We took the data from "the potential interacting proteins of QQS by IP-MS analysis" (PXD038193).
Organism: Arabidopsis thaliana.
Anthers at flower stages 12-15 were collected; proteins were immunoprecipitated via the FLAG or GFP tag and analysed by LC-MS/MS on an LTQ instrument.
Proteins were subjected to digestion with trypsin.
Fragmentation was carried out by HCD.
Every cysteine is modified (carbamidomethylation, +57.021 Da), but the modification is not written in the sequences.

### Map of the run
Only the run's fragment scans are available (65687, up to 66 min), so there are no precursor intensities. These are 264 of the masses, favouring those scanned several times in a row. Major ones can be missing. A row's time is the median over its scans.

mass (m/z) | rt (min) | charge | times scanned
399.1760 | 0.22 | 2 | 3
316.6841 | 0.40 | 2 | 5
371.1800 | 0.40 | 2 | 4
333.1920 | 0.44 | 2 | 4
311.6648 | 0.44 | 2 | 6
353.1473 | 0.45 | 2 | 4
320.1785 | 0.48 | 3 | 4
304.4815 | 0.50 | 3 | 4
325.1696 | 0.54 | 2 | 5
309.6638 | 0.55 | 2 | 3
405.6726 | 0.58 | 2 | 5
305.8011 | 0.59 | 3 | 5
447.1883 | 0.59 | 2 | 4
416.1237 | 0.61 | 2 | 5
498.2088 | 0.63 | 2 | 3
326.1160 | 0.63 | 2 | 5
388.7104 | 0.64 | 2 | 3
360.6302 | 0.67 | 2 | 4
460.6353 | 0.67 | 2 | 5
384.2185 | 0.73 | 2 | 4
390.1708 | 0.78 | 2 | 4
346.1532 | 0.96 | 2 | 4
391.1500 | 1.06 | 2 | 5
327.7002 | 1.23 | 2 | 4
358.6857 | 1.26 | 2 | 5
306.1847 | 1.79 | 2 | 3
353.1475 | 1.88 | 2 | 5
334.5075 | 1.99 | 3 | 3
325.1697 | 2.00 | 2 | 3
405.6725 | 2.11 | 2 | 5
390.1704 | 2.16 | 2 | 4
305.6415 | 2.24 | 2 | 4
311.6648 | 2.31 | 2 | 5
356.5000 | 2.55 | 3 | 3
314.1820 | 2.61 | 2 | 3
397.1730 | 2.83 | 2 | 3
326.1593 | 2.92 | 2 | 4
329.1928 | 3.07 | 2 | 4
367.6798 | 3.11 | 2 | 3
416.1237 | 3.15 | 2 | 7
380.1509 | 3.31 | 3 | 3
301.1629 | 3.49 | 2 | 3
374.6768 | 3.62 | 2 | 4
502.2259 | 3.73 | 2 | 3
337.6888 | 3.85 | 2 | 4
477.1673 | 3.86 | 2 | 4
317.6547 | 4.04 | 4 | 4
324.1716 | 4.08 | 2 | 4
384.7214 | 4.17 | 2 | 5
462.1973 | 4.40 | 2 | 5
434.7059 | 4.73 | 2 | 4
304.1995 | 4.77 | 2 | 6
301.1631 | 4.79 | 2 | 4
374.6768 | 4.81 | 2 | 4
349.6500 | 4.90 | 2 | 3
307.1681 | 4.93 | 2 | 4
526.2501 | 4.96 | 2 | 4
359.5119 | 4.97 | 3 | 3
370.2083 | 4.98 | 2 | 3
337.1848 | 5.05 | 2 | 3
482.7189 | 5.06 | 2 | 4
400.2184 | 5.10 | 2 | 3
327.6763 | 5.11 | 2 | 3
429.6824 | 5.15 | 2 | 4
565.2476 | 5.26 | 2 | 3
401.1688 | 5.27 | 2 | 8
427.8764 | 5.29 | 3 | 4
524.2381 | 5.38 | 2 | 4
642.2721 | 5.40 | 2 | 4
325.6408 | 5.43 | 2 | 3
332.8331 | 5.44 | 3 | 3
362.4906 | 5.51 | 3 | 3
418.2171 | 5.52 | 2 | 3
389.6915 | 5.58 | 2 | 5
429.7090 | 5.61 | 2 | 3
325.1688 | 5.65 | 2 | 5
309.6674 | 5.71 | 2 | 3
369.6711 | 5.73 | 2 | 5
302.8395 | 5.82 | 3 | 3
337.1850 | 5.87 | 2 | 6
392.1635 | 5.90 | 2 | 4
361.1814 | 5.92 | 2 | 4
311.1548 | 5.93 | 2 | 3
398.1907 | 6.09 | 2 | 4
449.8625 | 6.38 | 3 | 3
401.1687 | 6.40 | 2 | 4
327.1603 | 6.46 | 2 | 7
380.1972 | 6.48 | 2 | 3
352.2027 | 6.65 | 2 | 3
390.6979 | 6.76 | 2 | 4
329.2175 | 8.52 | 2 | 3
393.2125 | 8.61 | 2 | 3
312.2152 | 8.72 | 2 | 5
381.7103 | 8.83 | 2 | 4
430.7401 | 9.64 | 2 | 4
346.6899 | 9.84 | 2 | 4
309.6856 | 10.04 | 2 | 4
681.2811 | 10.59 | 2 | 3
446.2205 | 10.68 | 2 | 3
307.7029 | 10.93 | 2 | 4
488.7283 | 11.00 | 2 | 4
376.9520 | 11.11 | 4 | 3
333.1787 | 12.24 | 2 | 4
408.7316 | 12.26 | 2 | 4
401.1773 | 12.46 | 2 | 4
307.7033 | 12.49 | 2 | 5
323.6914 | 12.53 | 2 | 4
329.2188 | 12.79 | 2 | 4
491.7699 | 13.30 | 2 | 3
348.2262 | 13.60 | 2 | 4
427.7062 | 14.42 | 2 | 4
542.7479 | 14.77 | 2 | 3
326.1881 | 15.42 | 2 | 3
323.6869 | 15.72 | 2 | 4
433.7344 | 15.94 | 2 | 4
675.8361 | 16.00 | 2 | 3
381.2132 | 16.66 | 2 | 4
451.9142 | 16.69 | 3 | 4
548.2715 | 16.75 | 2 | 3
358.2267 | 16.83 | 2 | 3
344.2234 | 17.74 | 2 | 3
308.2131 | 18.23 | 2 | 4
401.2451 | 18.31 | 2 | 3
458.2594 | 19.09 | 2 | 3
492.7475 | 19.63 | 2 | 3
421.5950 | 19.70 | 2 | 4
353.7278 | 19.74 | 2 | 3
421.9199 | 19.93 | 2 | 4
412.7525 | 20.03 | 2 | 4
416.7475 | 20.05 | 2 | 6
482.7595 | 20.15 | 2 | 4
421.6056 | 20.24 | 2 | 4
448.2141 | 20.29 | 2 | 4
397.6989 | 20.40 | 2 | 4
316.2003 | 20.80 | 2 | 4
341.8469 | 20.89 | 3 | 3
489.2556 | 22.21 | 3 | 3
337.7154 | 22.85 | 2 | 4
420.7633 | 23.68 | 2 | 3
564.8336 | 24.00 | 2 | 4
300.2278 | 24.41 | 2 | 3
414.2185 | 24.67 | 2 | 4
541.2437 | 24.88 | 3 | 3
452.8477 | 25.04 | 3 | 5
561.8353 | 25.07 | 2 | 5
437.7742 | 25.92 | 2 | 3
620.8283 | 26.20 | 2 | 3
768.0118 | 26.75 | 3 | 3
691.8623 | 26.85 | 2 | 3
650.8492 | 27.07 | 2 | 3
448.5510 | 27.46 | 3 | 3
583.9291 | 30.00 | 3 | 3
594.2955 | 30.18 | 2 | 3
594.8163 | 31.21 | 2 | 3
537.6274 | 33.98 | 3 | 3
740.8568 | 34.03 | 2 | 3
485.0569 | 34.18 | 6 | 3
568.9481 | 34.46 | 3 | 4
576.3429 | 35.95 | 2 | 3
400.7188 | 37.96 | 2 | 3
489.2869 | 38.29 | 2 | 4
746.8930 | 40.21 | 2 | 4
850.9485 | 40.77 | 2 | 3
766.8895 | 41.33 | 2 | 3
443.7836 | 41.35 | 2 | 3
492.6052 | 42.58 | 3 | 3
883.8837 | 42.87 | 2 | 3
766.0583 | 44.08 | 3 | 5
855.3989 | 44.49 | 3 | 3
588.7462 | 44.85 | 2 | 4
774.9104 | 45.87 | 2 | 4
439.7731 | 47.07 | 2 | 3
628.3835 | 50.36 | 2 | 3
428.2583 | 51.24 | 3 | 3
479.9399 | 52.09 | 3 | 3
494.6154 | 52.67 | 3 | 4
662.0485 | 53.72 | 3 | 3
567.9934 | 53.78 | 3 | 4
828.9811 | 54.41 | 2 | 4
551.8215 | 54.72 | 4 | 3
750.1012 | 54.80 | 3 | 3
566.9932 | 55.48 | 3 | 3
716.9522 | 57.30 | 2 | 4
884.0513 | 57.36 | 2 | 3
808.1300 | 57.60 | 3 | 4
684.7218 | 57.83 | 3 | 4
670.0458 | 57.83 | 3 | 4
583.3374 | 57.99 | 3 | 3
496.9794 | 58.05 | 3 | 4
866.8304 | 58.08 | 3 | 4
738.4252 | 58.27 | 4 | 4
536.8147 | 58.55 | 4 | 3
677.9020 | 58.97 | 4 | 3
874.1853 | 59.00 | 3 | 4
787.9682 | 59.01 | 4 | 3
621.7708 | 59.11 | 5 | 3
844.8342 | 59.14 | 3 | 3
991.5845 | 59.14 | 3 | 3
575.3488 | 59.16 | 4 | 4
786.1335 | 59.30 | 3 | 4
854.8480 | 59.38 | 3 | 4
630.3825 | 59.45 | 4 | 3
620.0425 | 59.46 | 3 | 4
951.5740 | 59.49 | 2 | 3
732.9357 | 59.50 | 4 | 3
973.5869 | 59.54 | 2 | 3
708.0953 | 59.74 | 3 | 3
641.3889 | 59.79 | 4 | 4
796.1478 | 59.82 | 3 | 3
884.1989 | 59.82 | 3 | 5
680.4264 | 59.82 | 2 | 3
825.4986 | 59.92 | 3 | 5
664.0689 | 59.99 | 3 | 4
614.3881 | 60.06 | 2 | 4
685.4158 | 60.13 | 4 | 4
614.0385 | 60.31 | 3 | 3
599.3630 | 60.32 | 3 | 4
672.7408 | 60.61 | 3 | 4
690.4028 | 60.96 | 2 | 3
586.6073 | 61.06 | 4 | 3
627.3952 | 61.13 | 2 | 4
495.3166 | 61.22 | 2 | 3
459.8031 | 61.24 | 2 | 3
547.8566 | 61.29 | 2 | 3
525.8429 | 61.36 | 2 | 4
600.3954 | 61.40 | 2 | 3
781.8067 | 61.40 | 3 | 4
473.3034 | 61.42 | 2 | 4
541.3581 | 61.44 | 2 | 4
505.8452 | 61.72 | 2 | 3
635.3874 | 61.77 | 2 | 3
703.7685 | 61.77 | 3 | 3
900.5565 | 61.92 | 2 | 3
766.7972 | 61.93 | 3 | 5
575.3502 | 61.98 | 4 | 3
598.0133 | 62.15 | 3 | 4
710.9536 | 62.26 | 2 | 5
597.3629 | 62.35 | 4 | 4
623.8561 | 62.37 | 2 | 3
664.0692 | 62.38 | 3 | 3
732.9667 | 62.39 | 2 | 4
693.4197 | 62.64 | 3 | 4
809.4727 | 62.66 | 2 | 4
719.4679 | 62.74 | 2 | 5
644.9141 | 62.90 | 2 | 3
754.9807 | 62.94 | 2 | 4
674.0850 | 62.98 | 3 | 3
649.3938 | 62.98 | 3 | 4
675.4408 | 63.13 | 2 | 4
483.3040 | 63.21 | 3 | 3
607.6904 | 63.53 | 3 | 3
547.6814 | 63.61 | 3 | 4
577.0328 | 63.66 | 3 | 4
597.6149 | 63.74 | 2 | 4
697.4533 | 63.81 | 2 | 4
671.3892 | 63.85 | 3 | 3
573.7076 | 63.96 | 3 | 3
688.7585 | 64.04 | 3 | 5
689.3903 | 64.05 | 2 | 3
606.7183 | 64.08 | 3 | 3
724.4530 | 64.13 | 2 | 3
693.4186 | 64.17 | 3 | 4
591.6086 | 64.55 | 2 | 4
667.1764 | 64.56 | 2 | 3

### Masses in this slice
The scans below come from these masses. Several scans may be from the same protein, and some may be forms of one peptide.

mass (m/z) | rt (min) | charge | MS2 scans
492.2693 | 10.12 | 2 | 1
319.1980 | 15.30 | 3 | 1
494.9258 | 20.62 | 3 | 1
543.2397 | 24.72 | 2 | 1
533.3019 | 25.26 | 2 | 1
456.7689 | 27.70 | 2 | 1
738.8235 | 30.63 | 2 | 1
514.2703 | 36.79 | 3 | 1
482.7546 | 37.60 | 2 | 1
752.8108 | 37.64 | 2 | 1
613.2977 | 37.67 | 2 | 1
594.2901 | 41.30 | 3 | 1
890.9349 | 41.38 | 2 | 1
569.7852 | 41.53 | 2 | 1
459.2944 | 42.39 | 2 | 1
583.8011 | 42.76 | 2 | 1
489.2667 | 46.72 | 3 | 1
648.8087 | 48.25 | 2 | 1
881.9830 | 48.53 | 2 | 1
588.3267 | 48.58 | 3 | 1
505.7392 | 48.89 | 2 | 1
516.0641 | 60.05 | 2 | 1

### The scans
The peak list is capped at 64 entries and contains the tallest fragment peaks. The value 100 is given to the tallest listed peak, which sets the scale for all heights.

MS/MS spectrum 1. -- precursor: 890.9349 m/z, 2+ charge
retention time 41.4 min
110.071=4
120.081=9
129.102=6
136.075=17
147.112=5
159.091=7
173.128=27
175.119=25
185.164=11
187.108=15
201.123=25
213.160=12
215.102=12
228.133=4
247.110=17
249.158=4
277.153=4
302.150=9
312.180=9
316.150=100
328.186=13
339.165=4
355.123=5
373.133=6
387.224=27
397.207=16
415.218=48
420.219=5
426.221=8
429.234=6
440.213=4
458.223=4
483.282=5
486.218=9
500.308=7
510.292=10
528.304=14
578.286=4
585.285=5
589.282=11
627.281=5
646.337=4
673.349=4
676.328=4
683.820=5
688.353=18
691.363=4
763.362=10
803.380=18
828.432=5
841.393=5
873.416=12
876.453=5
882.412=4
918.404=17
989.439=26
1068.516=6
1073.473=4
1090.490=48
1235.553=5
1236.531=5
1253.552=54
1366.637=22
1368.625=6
Peptide: SLDVLYTADDVYNHR (confidence 0.90)
From: Alpha-barbatene synthase (BS, Q4KSH9)
Matched peaks: y1 175.12 | y2 312.18 | y3 426.22 | y4 589.28 | y5 688.35 | y6 803.38 | y7 918.40 | y8 989.44 | y9 1090.49 | y10 1253.55 | y10(2+) 627.28 | y11 1366.64 | y11(2+) 683.82 | b2 201.12 | b3 316.15 | b4 415.22 | b5 528.30 | b6 691.36 | y8-H2O(2+) 486.22 | y9-NH3 1073.47 | y10-H2O 1235.55 | y10-NH3 1236.53 | b4-H2O 397.21 | b5-H2O 510.29 | b6-H2O 673.35 | a2 173.13 | a4 387.22 | a5 500.31 | precursor-NH3(2+) 882.41 | int(VL-CO) 185.16 | int(DV-CO) 187.11 | int(VL) 213.16 | int(DV) 215.10 | int(LY-CO) 249.16 | int(LY) 277.15 | int(LDV) 328.19 | immonium H 110.07 | immonium Y 136.08

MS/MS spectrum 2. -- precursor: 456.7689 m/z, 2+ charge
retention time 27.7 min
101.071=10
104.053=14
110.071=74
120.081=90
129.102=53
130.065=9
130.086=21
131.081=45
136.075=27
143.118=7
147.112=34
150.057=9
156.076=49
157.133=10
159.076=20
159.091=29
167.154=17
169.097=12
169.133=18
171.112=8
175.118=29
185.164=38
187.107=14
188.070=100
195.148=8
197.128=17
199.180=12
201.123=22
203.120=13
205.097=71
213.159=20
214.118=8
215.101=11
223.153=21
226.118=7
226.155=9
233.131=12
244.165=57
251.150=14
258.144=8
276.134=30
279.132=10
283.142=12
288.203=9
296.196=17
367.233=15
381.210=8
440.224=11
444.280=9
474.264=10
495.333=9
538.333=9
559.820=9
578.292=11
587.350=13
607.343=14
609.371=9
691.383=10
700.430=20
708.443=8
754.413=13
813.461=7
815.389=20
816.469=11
Peptide: VNKPVVAW (confidence 0.85)
From: ATP-citrate synthase beta chain protein 2 (ACLB-2, Q9FGX1)
Matched peaks: y1 205.10 | y2 276.13 | y7 813.46 | b2 214.12 | b5 538.33 | b7 708.44 | immonium W 159.09

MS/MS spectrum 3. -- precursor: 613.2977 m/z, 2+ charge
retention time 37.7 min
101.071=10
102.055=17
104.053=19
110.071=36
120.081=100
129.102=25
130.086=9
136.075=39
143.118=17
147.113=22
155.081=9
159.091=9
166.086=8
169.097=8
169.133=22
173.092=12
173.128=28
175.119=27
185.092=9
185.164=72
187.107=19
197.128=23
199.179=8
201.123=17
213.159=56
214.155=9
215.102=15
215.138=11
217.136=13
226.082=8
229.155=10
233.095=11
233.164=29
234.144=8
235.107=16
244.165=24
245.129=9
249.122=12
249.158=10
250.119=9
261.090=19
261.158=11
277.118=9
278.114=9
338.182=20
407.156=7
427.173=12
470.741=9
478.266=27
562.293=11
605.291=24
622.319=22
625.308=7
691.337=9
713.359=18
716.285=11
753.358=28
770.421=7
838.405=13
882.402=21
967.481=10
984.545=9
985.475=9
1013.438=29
Peptide: VLMEMGSPFSK (confidence 0.90)
From: Glutamate--glyoxylate aminotransferase 1 (GGAT1, Q9LR30)
Matched peaks: y1 147.11 | y2 234.14 | y4 478.27 | y6 622.32 | y7 753.36 | y8 882.40 | y9 1013.44 | b2 213.16 | y1-H2O 129.10 | y1-NH3 130.09 | y6-NH3 605.29 | a2 185.16 | immonium E 102.06 | immonium M 104.05 | immonium F 120.08

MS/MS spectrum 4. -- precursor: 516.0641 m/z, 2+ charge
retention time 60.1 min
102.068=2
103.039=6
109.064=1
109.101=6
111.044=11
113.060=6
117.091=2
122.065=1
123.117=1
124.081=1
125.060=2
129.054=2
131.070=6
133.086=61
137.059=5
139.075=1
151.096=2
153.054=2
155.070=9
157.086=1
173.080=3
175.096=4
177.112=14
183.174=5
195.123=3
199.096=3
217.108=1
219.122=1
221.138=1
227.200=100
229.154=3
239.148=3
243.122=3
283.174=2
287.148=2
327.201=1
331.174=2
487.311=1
Peptide: unassigned

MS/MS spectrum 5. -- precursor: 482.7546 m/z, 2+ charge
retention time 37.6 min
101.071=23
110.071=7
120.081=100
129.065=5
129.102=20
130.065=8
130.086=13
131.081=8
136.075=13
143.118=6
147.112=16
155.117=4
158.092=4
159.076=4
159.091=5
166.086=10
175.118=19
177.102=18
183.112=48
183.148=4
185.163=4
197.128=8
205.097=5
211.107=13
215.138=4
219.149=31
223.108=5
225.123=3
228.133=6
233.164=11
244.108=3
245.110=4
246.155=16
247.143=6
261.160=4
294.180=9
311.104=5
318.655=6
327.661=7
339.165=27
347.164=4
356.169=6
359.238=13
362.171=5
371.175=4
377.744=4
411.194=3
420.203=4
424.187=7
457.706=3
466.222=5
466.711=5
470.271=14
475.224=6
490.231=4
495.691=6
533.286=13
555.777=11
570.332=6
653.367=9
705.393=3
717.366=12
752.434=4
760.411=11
Peptide: FVM(ox)YLFK with an M+1 precursor (confidence 0.60)
From: Alpha-barbatene synthase (BS, Q4KSH9), if the peptide is right
Matched peaks: y1 147.11 | y2 294.18 | y4 570.33 | y5 717.37 | b2 247.14 | y1-H2O 129.10 | y1-NH3 130.09 | y5-CH4SO 653.37 | y6-CH4SO 752.43 | a2 219.15 | int(M(ox)YL) 424.19 | immonium F 120.08 | immonium Y 136.08

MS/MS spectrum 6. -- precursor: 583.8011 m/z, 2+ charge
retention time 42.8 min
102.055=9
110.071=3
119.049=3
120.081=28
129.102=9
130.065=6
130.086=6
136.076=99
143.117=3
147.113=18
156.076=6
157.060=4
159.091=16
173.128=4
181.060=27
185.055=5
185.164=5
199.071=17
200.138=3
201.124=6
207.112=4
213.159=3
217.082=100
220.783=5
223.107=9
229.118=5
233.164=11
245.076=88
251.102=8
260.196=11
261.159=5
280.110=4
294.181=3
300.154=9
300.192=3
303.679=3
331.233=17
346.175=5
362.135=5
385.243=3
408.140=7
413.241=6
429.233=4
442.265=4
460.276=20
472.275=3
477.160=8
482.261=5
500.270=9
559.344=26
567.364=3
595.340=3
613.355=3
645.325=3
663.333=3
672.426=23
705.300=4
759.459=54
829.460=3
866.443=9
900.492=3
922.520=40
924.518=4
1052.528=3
Peptide: DEYSLVEALK (confidence 0.99)
From: ATP-citrate synthase beta chain protein 2 (ACLB-2, Q9FGX1)
Matched peaks: y1 147.11 | y2 260.20 | y3 331.23 | y4 460.28 | y5 559.34 | y6 672.43 | y7 759.46 | y8 922.52 | b2 245.08 | b3 408.14 | y1-H2O 129.10 | y1-NH3 130.09 | y4-H2O 442.27 | b4-H2O 477.16 | a2 217.08 | int(SL-CO) 173.13 | int(LV-CO) 185.16 | int(SL) 201.12 | int(LV) 213.16 | int(YS-CO) 223.11 | int(VE) 229.12 | int(YS) 251.10 | int(VEA) 300.15 | int(SLV) 300.19 | int(LVEA) 413.24 | int(SLVE) 429.23 | immonium E 102.06 | immonium Y 136.08

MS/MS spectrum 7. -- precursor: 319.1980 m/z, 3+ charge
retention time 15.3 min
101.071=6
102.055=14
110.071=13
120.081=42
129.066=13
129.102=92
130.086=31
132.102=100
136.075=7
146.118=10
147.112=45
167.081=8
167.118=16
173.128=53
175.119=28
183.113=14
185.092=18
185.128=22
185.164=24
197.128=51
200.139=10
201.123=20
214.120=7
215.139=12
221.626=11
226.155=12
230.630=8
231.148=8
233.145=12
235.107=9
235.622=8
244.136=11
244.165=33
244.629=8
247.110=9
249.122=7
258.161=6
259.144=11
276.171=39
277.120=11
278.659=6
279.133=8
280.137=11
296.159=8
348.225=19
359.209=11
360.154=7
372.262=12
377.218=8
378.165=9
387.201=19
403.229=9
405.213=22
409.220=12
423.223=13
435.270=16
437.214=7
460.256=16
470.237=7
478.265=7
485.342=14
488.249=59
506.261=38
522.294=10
Peptide: EIEVLKPK (confidence 0.90)
From: Alpha-barbatene synthase (BS, Q4KSH9)
Matched peaks: y1 147.11 | y2 244.17 | y3 372.26 | y4 485.34 | y1-H2O 129.10 | y1-NH3 130.09 | y2-H2O 226.16 | y6-H2O(2+) 348.23 | a1 102.06 | a2 215.14

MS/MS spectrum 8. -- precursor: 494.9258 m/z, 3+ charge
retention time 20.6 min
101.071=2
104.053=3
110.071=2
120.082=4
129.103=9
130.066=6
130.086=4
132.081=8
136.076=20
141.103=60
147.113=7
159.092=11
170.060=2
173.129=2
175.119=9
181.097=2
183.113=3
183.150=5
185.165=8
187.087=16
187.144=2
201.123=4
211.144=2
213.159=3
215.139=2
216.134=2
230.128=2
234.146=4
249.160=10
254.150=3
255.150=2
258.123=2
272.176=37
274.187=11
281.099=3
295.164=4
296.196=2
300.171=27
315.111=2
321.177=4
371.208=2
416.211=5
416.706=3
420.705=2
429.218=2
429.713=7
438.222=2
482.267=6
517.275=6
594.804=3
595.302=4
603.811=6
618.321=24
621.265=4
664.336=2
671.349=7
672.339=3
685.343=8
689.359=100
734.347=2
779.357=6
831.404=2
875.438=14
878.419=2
Peptide: IYQDERPFISSK (confidence 0.90)
From: Glutamate--glyoxylate aminotransferase 1 (GGAT1, Q9LR30) (or a close relative)
Matched peaks: y1 147.11 | y2 234.15 | y3 321.18 | y8(2+) 482.27 | y10(2+) 603.81 | y11(2+) 685.34 | y1-H2O 129.10 | y1-NH3 130.09 | y2-H2O 216.13 | y10-H2O(2+) 594.80 | y10-NH3(2+) 595.30 | a2 249.16 | immonium Q 101.07 | immonium F 120.08 | immonium Y 136.08

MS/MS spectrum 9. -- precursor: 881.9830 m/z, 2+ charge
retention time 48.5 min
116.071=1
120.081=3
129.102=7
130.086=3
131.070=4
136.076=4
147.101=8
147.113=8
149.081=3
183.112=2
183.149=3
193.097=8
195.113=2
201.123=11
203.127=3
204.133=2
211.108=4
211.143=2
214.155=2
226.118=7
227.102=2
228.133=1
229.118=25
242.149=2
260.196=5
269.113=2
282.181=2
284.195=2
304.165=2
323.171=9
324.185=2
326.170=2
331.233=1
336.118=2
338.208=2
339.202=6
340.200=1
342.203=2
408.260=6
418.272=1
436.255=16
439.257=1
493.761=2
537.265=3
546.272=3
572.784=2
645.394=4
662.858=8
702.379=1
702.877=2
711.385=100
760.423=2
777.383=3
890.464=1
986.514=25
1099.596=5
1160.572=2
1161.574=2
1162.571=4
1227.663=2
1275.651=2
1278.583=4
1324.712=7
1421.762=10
Peptide: EVIPPQIPEDLNSAIK (confidence 0.99)
From: ATP-citrate synthase beta chain protein 2 (ACLB-2, Q9FGX1)
Matched peaks: y1 147.11 | y2 260.20 | y3 331.23 | y6 645.39 | y7 760.42 | y9 986.51 | y9(2+) 493.76 | y10 1099.60 | y11 1227.66 | y12 1324.71 | y12(2+) 662.86 | y13 1421.76 | y13(2+) 711.39 | b2 229.12 | b3 342.20 | b4 439.26 | y1-H2O 129.10 | y1-NH3 130.09 | y13-H2O(2+) 702.38 | y13-NH3(2+) 702.88 | b2-H2O 211.11 | a2 201.12 | int(IP-CO) 183.15 | int(PP) 195.11 | int(IP) 211.14 | int(QI-CO) 214.16 | int(PQ) 226.12 | int(PE) 227.10 | int(LN) 228.13 | int(QI) 242.15 | int(PPQ) 323.17 | int(PQI) 339.20 | int(IPPQ) 436.26

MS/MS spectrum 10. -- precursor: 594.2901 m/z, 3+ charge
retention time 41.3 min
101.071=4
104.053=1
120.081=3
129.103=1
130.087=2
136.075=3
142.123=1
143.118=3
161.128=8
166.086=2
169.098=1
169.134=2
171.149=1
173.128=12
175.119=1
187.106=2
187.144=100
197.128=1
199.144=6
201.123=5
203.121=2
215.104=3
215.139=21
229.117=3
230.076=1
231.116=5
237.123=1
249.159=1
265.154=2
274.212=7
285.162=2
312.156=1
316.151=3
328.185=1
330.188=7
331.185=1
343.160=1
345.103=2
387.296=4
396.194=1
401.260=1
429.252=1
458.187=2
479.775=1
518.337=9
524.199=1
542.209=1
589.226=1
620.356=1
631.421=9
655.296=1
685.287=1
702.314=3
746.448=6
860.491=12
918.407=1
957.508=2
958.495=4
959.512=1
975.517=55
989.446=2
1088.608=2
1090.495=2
Same neutral mass as scan 1, at another charge and at about the same time. Shared peaks include that scan's b2, b3, y1, y7, y8 and y9.
Peptide: SLDVLYTADDVYNHR (confidence 0.90)
From: Alpha-barbatene synthase (BS, Q4KSH9)
Matched peaks: y1 175.12 | y7 918.41 | y8 989.45 | y9 1090.50 | b2 201.12 | b3 316.15 | a2 173.13 | immonium Y 136.08

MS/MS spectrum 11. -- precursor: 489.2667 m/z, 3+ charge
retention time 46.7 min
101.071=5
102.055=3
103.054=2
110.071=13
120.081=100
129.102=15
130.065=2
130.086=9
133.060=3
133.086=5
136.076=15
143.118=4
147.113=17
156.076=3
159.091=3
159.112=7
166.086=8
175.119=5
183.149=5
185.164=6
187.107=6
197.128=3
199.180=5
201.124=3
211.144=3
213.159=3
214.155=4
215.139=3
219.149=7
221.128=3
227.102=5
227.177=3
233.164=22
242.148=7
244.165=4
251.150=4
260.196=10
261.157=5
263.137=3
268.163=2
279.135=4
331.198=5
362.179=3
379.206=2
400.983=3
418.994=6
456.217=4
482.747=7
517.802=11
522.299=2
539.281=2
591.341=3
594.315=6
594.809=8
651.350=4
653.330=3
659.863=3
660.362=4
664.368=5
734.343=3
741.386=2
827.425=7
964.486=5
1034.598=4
Peptide: FLQLHYFQELK (confidence 0.99)
From: Alpha-barbatene synthase (BS, Q4KSH9)
Matched peaks: y1 147.11 | y2 260.20 | y5 664.37 | y6 827.43 | y7 964.49 | y7(2+) 482.75 | y10(2+) 659.86 | b2 261.16 | b8(2+) 539.28 | y1-H2O 129.10 | y1-NH3 130.09 | y9-H2O(2+) 594.32 | y9-NH3(2+) 594.81 | b10-H2O(2+) 651.35 | a2 233.16 | int(LQ-CO) 214.16 | int(LQ) 242.15 | int(LH) 251.15 | int(QLH) 379.21 | immonium Q 101.07 | immonium E 102.06 | immonium H 110.07 | immonium F 120.08 | immonium Y 136.08 | y10(2+) M+1 660.36

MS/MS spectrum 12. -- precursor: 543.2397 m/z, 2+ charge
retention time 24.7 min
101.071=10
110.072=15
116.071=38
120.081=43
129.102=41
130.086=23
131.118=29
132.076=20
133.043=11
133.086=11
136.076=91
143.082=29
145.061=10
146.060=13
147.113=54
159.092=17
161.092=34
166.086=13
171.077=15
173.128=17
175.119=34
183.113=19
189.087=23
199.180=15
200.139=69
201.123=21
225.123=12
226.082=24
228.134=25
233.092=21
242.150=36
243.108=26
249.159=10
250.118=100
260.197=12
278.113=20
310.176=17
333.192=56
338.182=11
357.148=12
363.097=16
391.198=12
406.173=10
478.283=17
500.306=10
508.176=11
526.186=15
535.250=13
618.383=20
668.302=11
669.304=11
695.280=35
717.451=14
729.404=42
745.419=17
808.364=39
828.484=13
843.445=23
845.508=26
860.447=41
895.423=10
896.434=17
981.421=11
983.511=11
Peptide: NYLCSDWK (confidence 0.99)
From: Lysine-specific demethylase JMJ30 (JMJ30, Q8RWR1)
Matched peaks: y1 147.11 | y2 333.19 | y4 535.25 | y5 695.28 | y6 808.36 | b2 278.11 | b3 391.20 | y1-H2O 129.10 | y1-NH3 130.09 | a2 250.12 | int(CSD) 363.10 | immonium C(cam) 133.04 | immonium Y 136.08 | immonium W 159.09

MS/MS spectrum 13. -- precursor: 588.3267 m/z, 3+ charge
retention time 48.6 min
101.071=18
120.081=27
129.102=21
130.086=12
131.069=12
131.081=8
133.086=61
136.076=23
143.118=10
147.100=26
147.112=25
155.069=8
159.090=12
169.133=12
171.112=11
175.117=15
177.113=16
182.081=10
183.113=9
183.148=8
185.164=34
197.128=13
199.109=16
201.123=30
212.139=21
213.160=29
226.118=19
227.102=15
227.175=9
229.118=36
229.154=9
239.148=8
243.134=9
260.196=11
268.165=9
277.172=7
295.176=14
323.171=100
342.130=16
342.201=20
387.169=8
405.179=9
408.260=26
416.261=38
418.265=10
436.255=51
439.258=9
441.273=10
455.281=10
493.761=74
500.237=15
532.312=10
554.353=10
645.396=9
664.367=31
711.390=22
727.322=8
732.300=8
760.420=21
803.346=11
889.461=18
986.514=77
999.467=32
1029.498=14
The same neutral mass as scan 9, at another charge and at about the same time. Recurring here: scan 9's b4, y1, y2, y6, y7, y9, y9(2+) and y13(2+).
Peptide: EVIPPQIPEDLNSAIK (confidence 0.99)
From: ATP-citrate synthase beta chain protein 2 (ACLB-2, Q9FGX1)
Matched peaks: y1 147.11 | y2 260.20 | y4 418.27 | y5 532.31 | y6 645.40 | y7 760.42 | y8 889.46 | y9 986.51 | y9(2+) 493.76 | y13(2+) 711.39 | b2 229.12 | b3 342.20 | b4 439.26 | b6 664.37 | y1-H2O 129.10 | y1-NH3 130.09 | a2 201.12 | int(PPQ) 323.17 | int(PED) 342.13 | int(IPPQ) 436.26 | immonium Q 101.07

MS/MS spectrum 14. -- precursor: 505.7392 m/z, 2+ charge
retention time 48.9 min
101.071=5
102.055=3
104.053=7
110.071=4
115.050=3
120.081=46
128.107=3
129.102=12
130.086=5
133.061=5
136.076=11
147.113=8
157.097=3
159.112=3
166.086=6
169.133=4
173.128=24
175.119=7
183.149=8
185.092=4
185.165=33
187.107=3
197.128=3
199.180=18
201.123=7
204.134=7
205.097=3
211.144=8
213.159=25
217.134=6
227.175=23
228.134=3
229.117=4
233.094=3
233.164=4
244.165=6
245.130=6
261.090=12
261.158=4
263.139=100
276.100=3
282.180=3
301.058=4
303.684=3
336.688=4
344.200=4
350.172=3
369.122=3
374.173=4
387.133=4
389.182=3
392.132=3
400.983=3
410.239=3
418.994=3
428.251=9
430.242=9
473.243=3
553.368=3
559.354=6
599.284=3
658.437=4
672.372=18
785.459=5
Peptide: VLMEMGSPF (confidence 0.99)
From: Glutamate--glyoxylate aminotransferase 1 (GGAT1, Q9LR30)
Matched peaks: y1 166.09 | y2 263.14 | y3 350.17 | b2 213.16 | b3 344.20 | b4 473.24 | y2-H2O 245.13 | y4-H2O 389.18 | a2 185.17 | int(SP-CO) 157.10 | int(SP) 185.09 | int(ME-CO) 233.09 | int(ME) 261.09 | int(MGS) 276.10 | int(LME) 374.17 | int(MEM) 392.13 | immonium E 102.06 | immonium M 104.05 | immonium F 120.08

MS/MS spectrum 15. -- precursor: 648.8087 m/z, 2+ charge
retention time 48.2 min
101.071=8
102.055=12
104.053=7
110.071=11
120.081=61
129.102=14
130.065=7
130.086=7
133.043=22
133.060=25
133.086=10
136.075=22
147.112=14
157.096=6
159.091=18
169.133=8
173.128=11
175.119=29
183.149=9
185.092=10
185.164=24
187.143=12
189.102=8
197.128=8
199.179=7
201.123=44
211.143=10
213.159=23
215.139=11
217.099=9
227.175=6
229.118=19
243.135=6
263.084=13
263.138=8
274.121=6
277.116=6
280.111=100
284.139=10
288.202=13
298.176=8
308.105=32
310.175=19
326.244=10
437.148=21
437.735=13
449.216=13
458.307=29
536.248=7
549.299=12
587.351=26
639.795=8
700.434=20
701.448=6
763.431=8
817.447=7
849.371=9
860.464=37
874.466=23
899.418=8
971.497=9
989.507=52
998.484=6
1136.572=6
Peptide: CFECLEGILR (confidence 0.99)
From: Cysteine-rich repeat secretory protein 29 (CRRSP29, Q9LRK8) (or a close relative)
Matched peaks: y1 175.12 | y2 288.20 | y4 458.31 | y5 587.35 | y6 700.43 | y7 860.46 | y8 989.51 | y9 1136.57 | b2 308.11 | b3 437.15 | y8-H2O 971.50 | a1 133.04 | a2 280.11 | precursor-H2O(2+) 639.80 | int(IL-CO) 199.18 | int(LE-CO) 215.14 | int(IL) 227.18 | int(LE) 243.14 | int(CL) 274.12 | int(FE) 277.12 | immonium E 102.06 | immonium F 120.08

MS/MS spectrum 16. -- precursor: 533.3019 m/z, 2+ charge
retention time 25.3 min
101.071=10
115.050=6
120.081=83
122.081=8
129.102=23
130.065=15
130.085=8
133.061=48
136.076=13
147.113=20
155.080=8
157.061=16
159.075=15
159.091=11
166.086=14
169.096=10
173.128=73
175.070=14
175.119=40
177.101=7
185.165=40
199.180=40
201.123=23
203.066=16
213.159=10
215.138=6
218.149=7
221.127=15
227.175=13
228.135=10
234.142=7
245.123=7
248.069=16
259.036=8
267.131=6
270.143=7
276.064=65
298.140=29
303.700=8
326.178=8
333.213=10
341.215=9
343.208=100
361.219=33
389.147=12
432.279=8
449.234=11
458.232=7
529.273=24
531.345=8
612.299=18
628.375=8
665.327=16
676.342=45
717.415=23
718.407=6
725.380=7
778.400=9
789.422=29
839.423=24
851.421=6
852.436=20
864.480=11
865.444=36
Peptide: LLNLYGSSAK (confidence 0.98)
From: Nuclear transport factor 2 (NTF2) family protein (MUK11.15, Q9FMC7)
Matched peaks: y1 147.11 | y2 218.15 | y5 449.23 | y6 612.30 | y7 725.38 | y8 839.42 | b2 227.18 | b3 341.22 | y1-H2O 129.10 | y1-NH3 130.09 | y2-NH3 201.12 | y6-NH3(2+) 298.14 | a2 199.18 | immonium Y 136.08

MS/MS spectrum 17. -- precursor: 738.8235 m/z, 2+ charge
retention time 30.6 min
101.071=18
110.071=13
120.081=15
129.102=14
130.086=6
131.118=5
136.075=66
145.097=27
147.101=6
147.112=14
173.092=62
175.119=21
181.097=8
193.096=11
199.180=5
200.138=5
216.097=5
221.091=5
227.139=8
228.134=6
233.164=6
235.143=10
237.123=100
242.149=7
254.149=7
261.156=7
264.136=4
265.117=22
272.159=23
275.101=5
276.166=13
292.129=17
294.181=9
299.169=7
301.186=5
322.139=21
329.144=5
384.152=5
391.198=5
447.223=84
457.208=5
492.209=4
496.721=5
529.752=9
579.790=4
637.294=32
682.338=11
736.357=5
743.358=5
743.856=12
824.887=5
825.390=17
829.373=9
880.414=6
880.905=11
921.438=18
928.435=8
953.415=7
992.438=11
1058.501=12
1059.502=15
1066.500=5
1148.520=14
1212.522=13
Peptide: TYGYYM(ox)SSDVFK (confidence 0.99)
From: Alpha-barbatene synthase (BS, Q4KSH9)
Matched peaks: y1 147.11 | y2 294.18 | y6 682.34 | y7 829.37 | y8 992.44 | y8(2+) 496.72 | y10 1212.52 | b2 265.12 | b3 322.14 | y1-H2O 129.10 | y1-NH3 130.09 | y8-CH4SO 928.44 | y10-CH4SO 1148.52 | a2 237.12 | int(YGY) 384.15 | immonium F 120.08 | immonium Y 136.08
Apparently also in the isolation window: TAVYQYGGVDVHGQVPSYDR, 3+, precursor 737.69. Ions: b2 173.09 | y1 175.12 | b3 272.16 | y5 637.29 | y6 736.36 | y8 921.44 | y9 1058.50

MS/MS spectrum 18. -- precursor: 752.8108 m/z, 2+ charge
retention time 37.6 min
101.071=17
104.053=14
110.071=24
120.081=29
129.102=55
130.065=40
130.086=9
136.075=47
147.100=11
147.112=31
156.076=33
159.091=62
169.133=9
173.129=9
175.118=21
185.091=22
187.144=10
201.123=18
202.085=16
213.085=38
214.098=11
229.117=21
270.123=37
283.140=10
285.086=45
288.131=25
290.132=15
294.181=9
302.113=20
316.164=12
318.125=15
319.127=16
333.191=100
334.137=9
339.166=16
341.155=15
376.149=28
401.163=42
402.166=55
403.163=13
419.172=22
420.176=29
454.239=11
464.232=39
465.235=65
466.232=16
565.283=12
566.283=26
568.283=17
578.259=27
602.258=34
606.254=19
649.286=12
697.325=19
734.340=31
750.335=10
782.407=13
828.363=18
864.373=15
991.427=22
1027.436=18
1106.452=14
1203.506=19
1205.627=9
Peptide: WDPDYMENLQGH (confidence 0.99)
From: Alpha-barbatene synthase (BS, Q4KSH9)
Matched peaks: y1 156.08 | y3 341.16 | y4 454.24 | y5 568.28 | y6 697.33 | y7 828.36 | y8 991.43 | y9 1106.45 | y10 1203.51 | y10(2+) 602.26 | b2 302.11 | int(PDY) 376.15 | immonium Q 101.07 | immonium M 104.05 | immonium H 110.07 | immonium Y 136.08 | immonium W 159.09

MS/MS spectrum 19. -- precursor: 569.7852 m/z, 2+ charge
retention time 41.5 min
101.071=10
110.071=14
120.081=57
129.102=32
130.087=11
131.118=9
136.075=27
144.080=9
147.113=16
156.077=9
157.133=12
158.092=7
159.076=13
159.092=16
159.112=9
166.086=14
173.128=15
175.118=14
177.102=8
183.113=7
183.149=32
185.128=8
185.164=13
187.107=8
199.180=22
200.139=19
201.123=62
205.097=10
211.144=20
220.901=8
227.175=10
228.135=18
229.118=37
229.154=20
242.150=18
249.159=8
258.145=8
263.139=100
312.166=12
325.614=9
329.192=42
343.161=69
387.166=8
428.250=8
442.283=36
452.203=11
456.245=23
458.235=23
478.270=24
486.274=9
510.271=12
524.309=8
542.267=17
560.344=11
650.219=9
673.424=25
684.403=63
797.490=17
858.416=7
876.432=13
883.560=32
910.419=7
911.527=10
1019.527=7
Peptide: KVLMEMGSPF (confidence 0.45)
From: Glutamate--glyoxylate aminotransferase 1 (GGAT1, Q9LR30), if the peptide is right
Matched peaks: y1 166.09 | y2 263.14 | b8 876.43 | b2-NH3 211.14 | b8-H2O 858.42 | immonium F 120.08

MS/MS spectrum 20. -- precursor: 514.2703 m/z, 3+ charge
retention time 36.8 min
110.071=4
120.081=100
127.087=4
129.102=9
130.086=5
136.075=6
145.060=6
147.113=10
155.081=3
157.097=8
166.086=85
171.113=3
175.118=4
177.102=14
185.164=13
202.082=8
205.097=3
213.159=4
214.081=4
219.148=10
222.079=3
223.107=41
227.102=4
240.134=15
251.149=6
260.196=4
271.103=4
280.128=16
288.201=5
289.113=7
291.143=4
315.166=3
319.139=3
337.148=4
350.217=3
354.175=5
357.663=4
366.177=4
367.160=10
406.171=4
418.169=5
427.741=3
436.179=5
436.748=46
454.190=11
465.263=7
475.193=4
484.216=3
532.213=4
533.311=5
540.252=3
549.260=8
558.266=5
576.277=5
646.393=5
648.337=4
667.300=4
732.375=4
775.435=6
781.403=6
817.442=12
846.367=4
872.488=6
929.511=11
Peptide: DLHDSVLLVSSEAR (confidence 0.35)
From: Lysine-specific demethylase JMJ30 (JMJ30, Q8RWR1), if the peptide is right
Matched peaks: y1 175.12 | y5 549.26 | y6 648.34 | b3 366.18 | b6 667.30 | y4-NH3(2+) 223.11 | immonium H 110.07
Apparently also in the isolation window: VGPEICLLK, 2+, precursor 514.79. Ions: y1 147.11 | b2 157.10 | y2 260.20 | y4 533.31 | y5 646.39 | y6 775.44 | y7 872.49 | y8 929.51

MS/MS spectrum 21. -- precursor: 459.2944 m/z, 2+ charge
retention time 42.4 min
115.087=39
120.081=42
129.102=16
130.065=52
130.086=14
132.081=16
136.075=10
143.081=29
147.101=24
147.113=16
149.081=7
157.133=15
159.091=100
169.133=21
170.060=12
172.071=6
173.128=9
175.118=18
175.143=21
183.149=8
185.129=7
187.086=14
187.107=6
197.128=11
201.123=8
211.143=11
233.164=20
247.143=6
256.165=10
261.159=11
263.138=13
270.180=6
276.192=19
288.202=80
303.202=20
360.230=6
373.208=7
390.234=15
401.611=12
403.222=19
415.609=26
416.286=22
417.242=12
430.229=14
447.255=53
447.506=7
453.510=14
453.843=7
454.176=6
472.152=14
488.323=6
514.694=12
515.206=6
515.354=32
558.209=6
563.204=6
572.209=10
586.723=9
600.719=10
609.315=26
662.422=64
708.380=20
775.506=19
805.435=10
Peptide: AAIFVLGVK (confidence 0.99)
From: IAA-amino acid hydrolase ILR1 (ILR1, P54968)
Matched peaks: y1 147.11 | y3 303.20 | y4 416.29 | y5 515.35 | y6 662.42 | y7 775.51 | b2 143.08 | b3 256.17 | y1-H2O 129.10 | y1-NH3 130.09 | a2 115.09 | int(VLG) 270.18 | int(IFV) 360.23 | immonium F 120.08

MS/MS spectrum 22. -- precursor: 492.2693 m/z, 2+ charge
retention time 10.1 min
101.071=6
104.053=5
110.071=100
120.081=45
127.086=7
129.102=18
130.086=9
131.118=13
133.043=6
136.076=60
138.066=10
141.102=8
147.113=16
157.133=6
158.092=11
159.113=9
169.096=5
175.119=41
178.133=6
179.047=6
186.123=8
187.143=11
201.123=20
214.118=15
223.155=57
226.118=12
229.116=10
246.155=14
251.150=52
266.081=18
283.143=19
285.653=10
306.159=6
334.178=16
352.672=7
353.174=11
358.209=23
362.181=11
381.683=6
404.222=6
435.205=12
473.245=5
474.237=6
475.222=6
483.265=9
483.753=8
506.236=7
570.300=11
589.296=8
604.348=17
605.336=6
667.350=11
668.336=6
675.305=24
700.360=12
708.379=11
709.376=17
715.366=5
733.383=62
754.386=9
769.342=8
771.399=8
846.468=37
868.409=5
Peptide: HLESLATGR (confidence 0.99)
From: Alpha-barbatene synthase (BS, Q4KSH9)
Matched peaks: y1 175.12 | y4 404.22 | y7 733.38 | y8 846.47 | b2 251.15 | y1-NH3 158.09 | y7-H2O 715.37 | b3-H2O 362.18 | a2 223.16 | precursor-H2O(2+) 483.27 | precursor-NH3(2+) 483.75 | int(SL) 201.12 | immonium H 110.07

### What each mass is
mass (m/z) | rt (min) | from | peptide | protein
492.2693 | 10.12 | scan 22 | HLESLATGR | BS
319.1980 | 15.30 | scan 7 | EIEVLKPK | BS
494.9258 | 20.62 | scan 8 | IYQDERPFISSK | GGAT1 (or a close relative)
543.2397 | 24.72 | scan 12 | NYLCSDWK | JMJ30
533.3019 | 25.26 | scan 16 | LLNLYGSSAK | MUK11.15
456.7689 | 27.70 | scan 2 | VNKPVVAW | ACLB-2
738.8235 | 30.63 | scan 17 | TYGYYM(ox)SSDVFK | BS
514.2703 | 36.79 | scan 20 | DLHDSVLLVSSEAR (only a guess) | JMJ30, if the peptide is right
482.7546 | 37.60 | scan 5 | FVM(ox)YLFK with an M+1 precursor (uncertain) | BS, if the peptide is right
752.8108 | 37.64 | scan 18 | WDPDYMENLQGH | BS
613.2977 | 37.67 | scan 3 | VLMEMGSPFSK | GGAT1
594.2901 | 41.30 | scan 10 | SLDVLYTADDVYNHR | BS
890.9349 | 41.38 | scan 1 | SLDVLYTADDVYNHR | BS
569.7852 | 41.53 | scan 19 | KVLMEMGSPF (only a guess) | GGAT1, if the peptide is right
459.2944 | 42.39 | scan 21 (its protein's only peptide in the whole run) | AAIFVLGVK | ILR1 (rests on one peptide)
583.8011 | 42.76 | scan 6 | DEYSLVEALK | ACLB-2
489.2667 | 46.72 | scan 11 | FLQLHYFQELK | BS
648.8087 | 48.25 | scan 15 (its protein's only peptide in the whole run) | CFECLEGILR | CRRSP29 (or a close relative) (rests on one peptide)
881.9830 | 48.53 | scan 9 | EVIPPQIPEDLNSAIK | ACLB-2
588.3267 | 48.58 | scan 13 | EVIPPQIPEDLNSAIK | ACLB-2
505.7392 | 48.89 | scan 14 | VLMEMGSPF | GGAT1
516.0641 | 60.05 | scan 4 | unknown | -

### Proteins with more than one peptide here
- Scans 1, 7, 10, 11, 17, 18 and 22: 6 peptides of Alpha-barbatene synthase (BS, Q4KSH9). These scans cover residues 43-50, 122-133, 180-188, 243-253, 332-343 and 525-539 of its 557 residues. Scan 5 may belong here too.
- Scans 2, 6, 9 and 13: 3 peptides of ATP-citrate synthase beta chain protein 2 (ACLB-2, Q9FGX1). These scans cover residues 236-245, 249-256 and 328-343 of its 608 residues.
- Scans 3, 8 and 14: 3 peptides of Glutamate--glyoxylate aminotransferase 1 (GGAT1, Q9LR30). These scans cover residues 256-267 and 269-279 of its 481 residues. 1 of the peptides could also come from a close relative. Scan 19 may belong here too.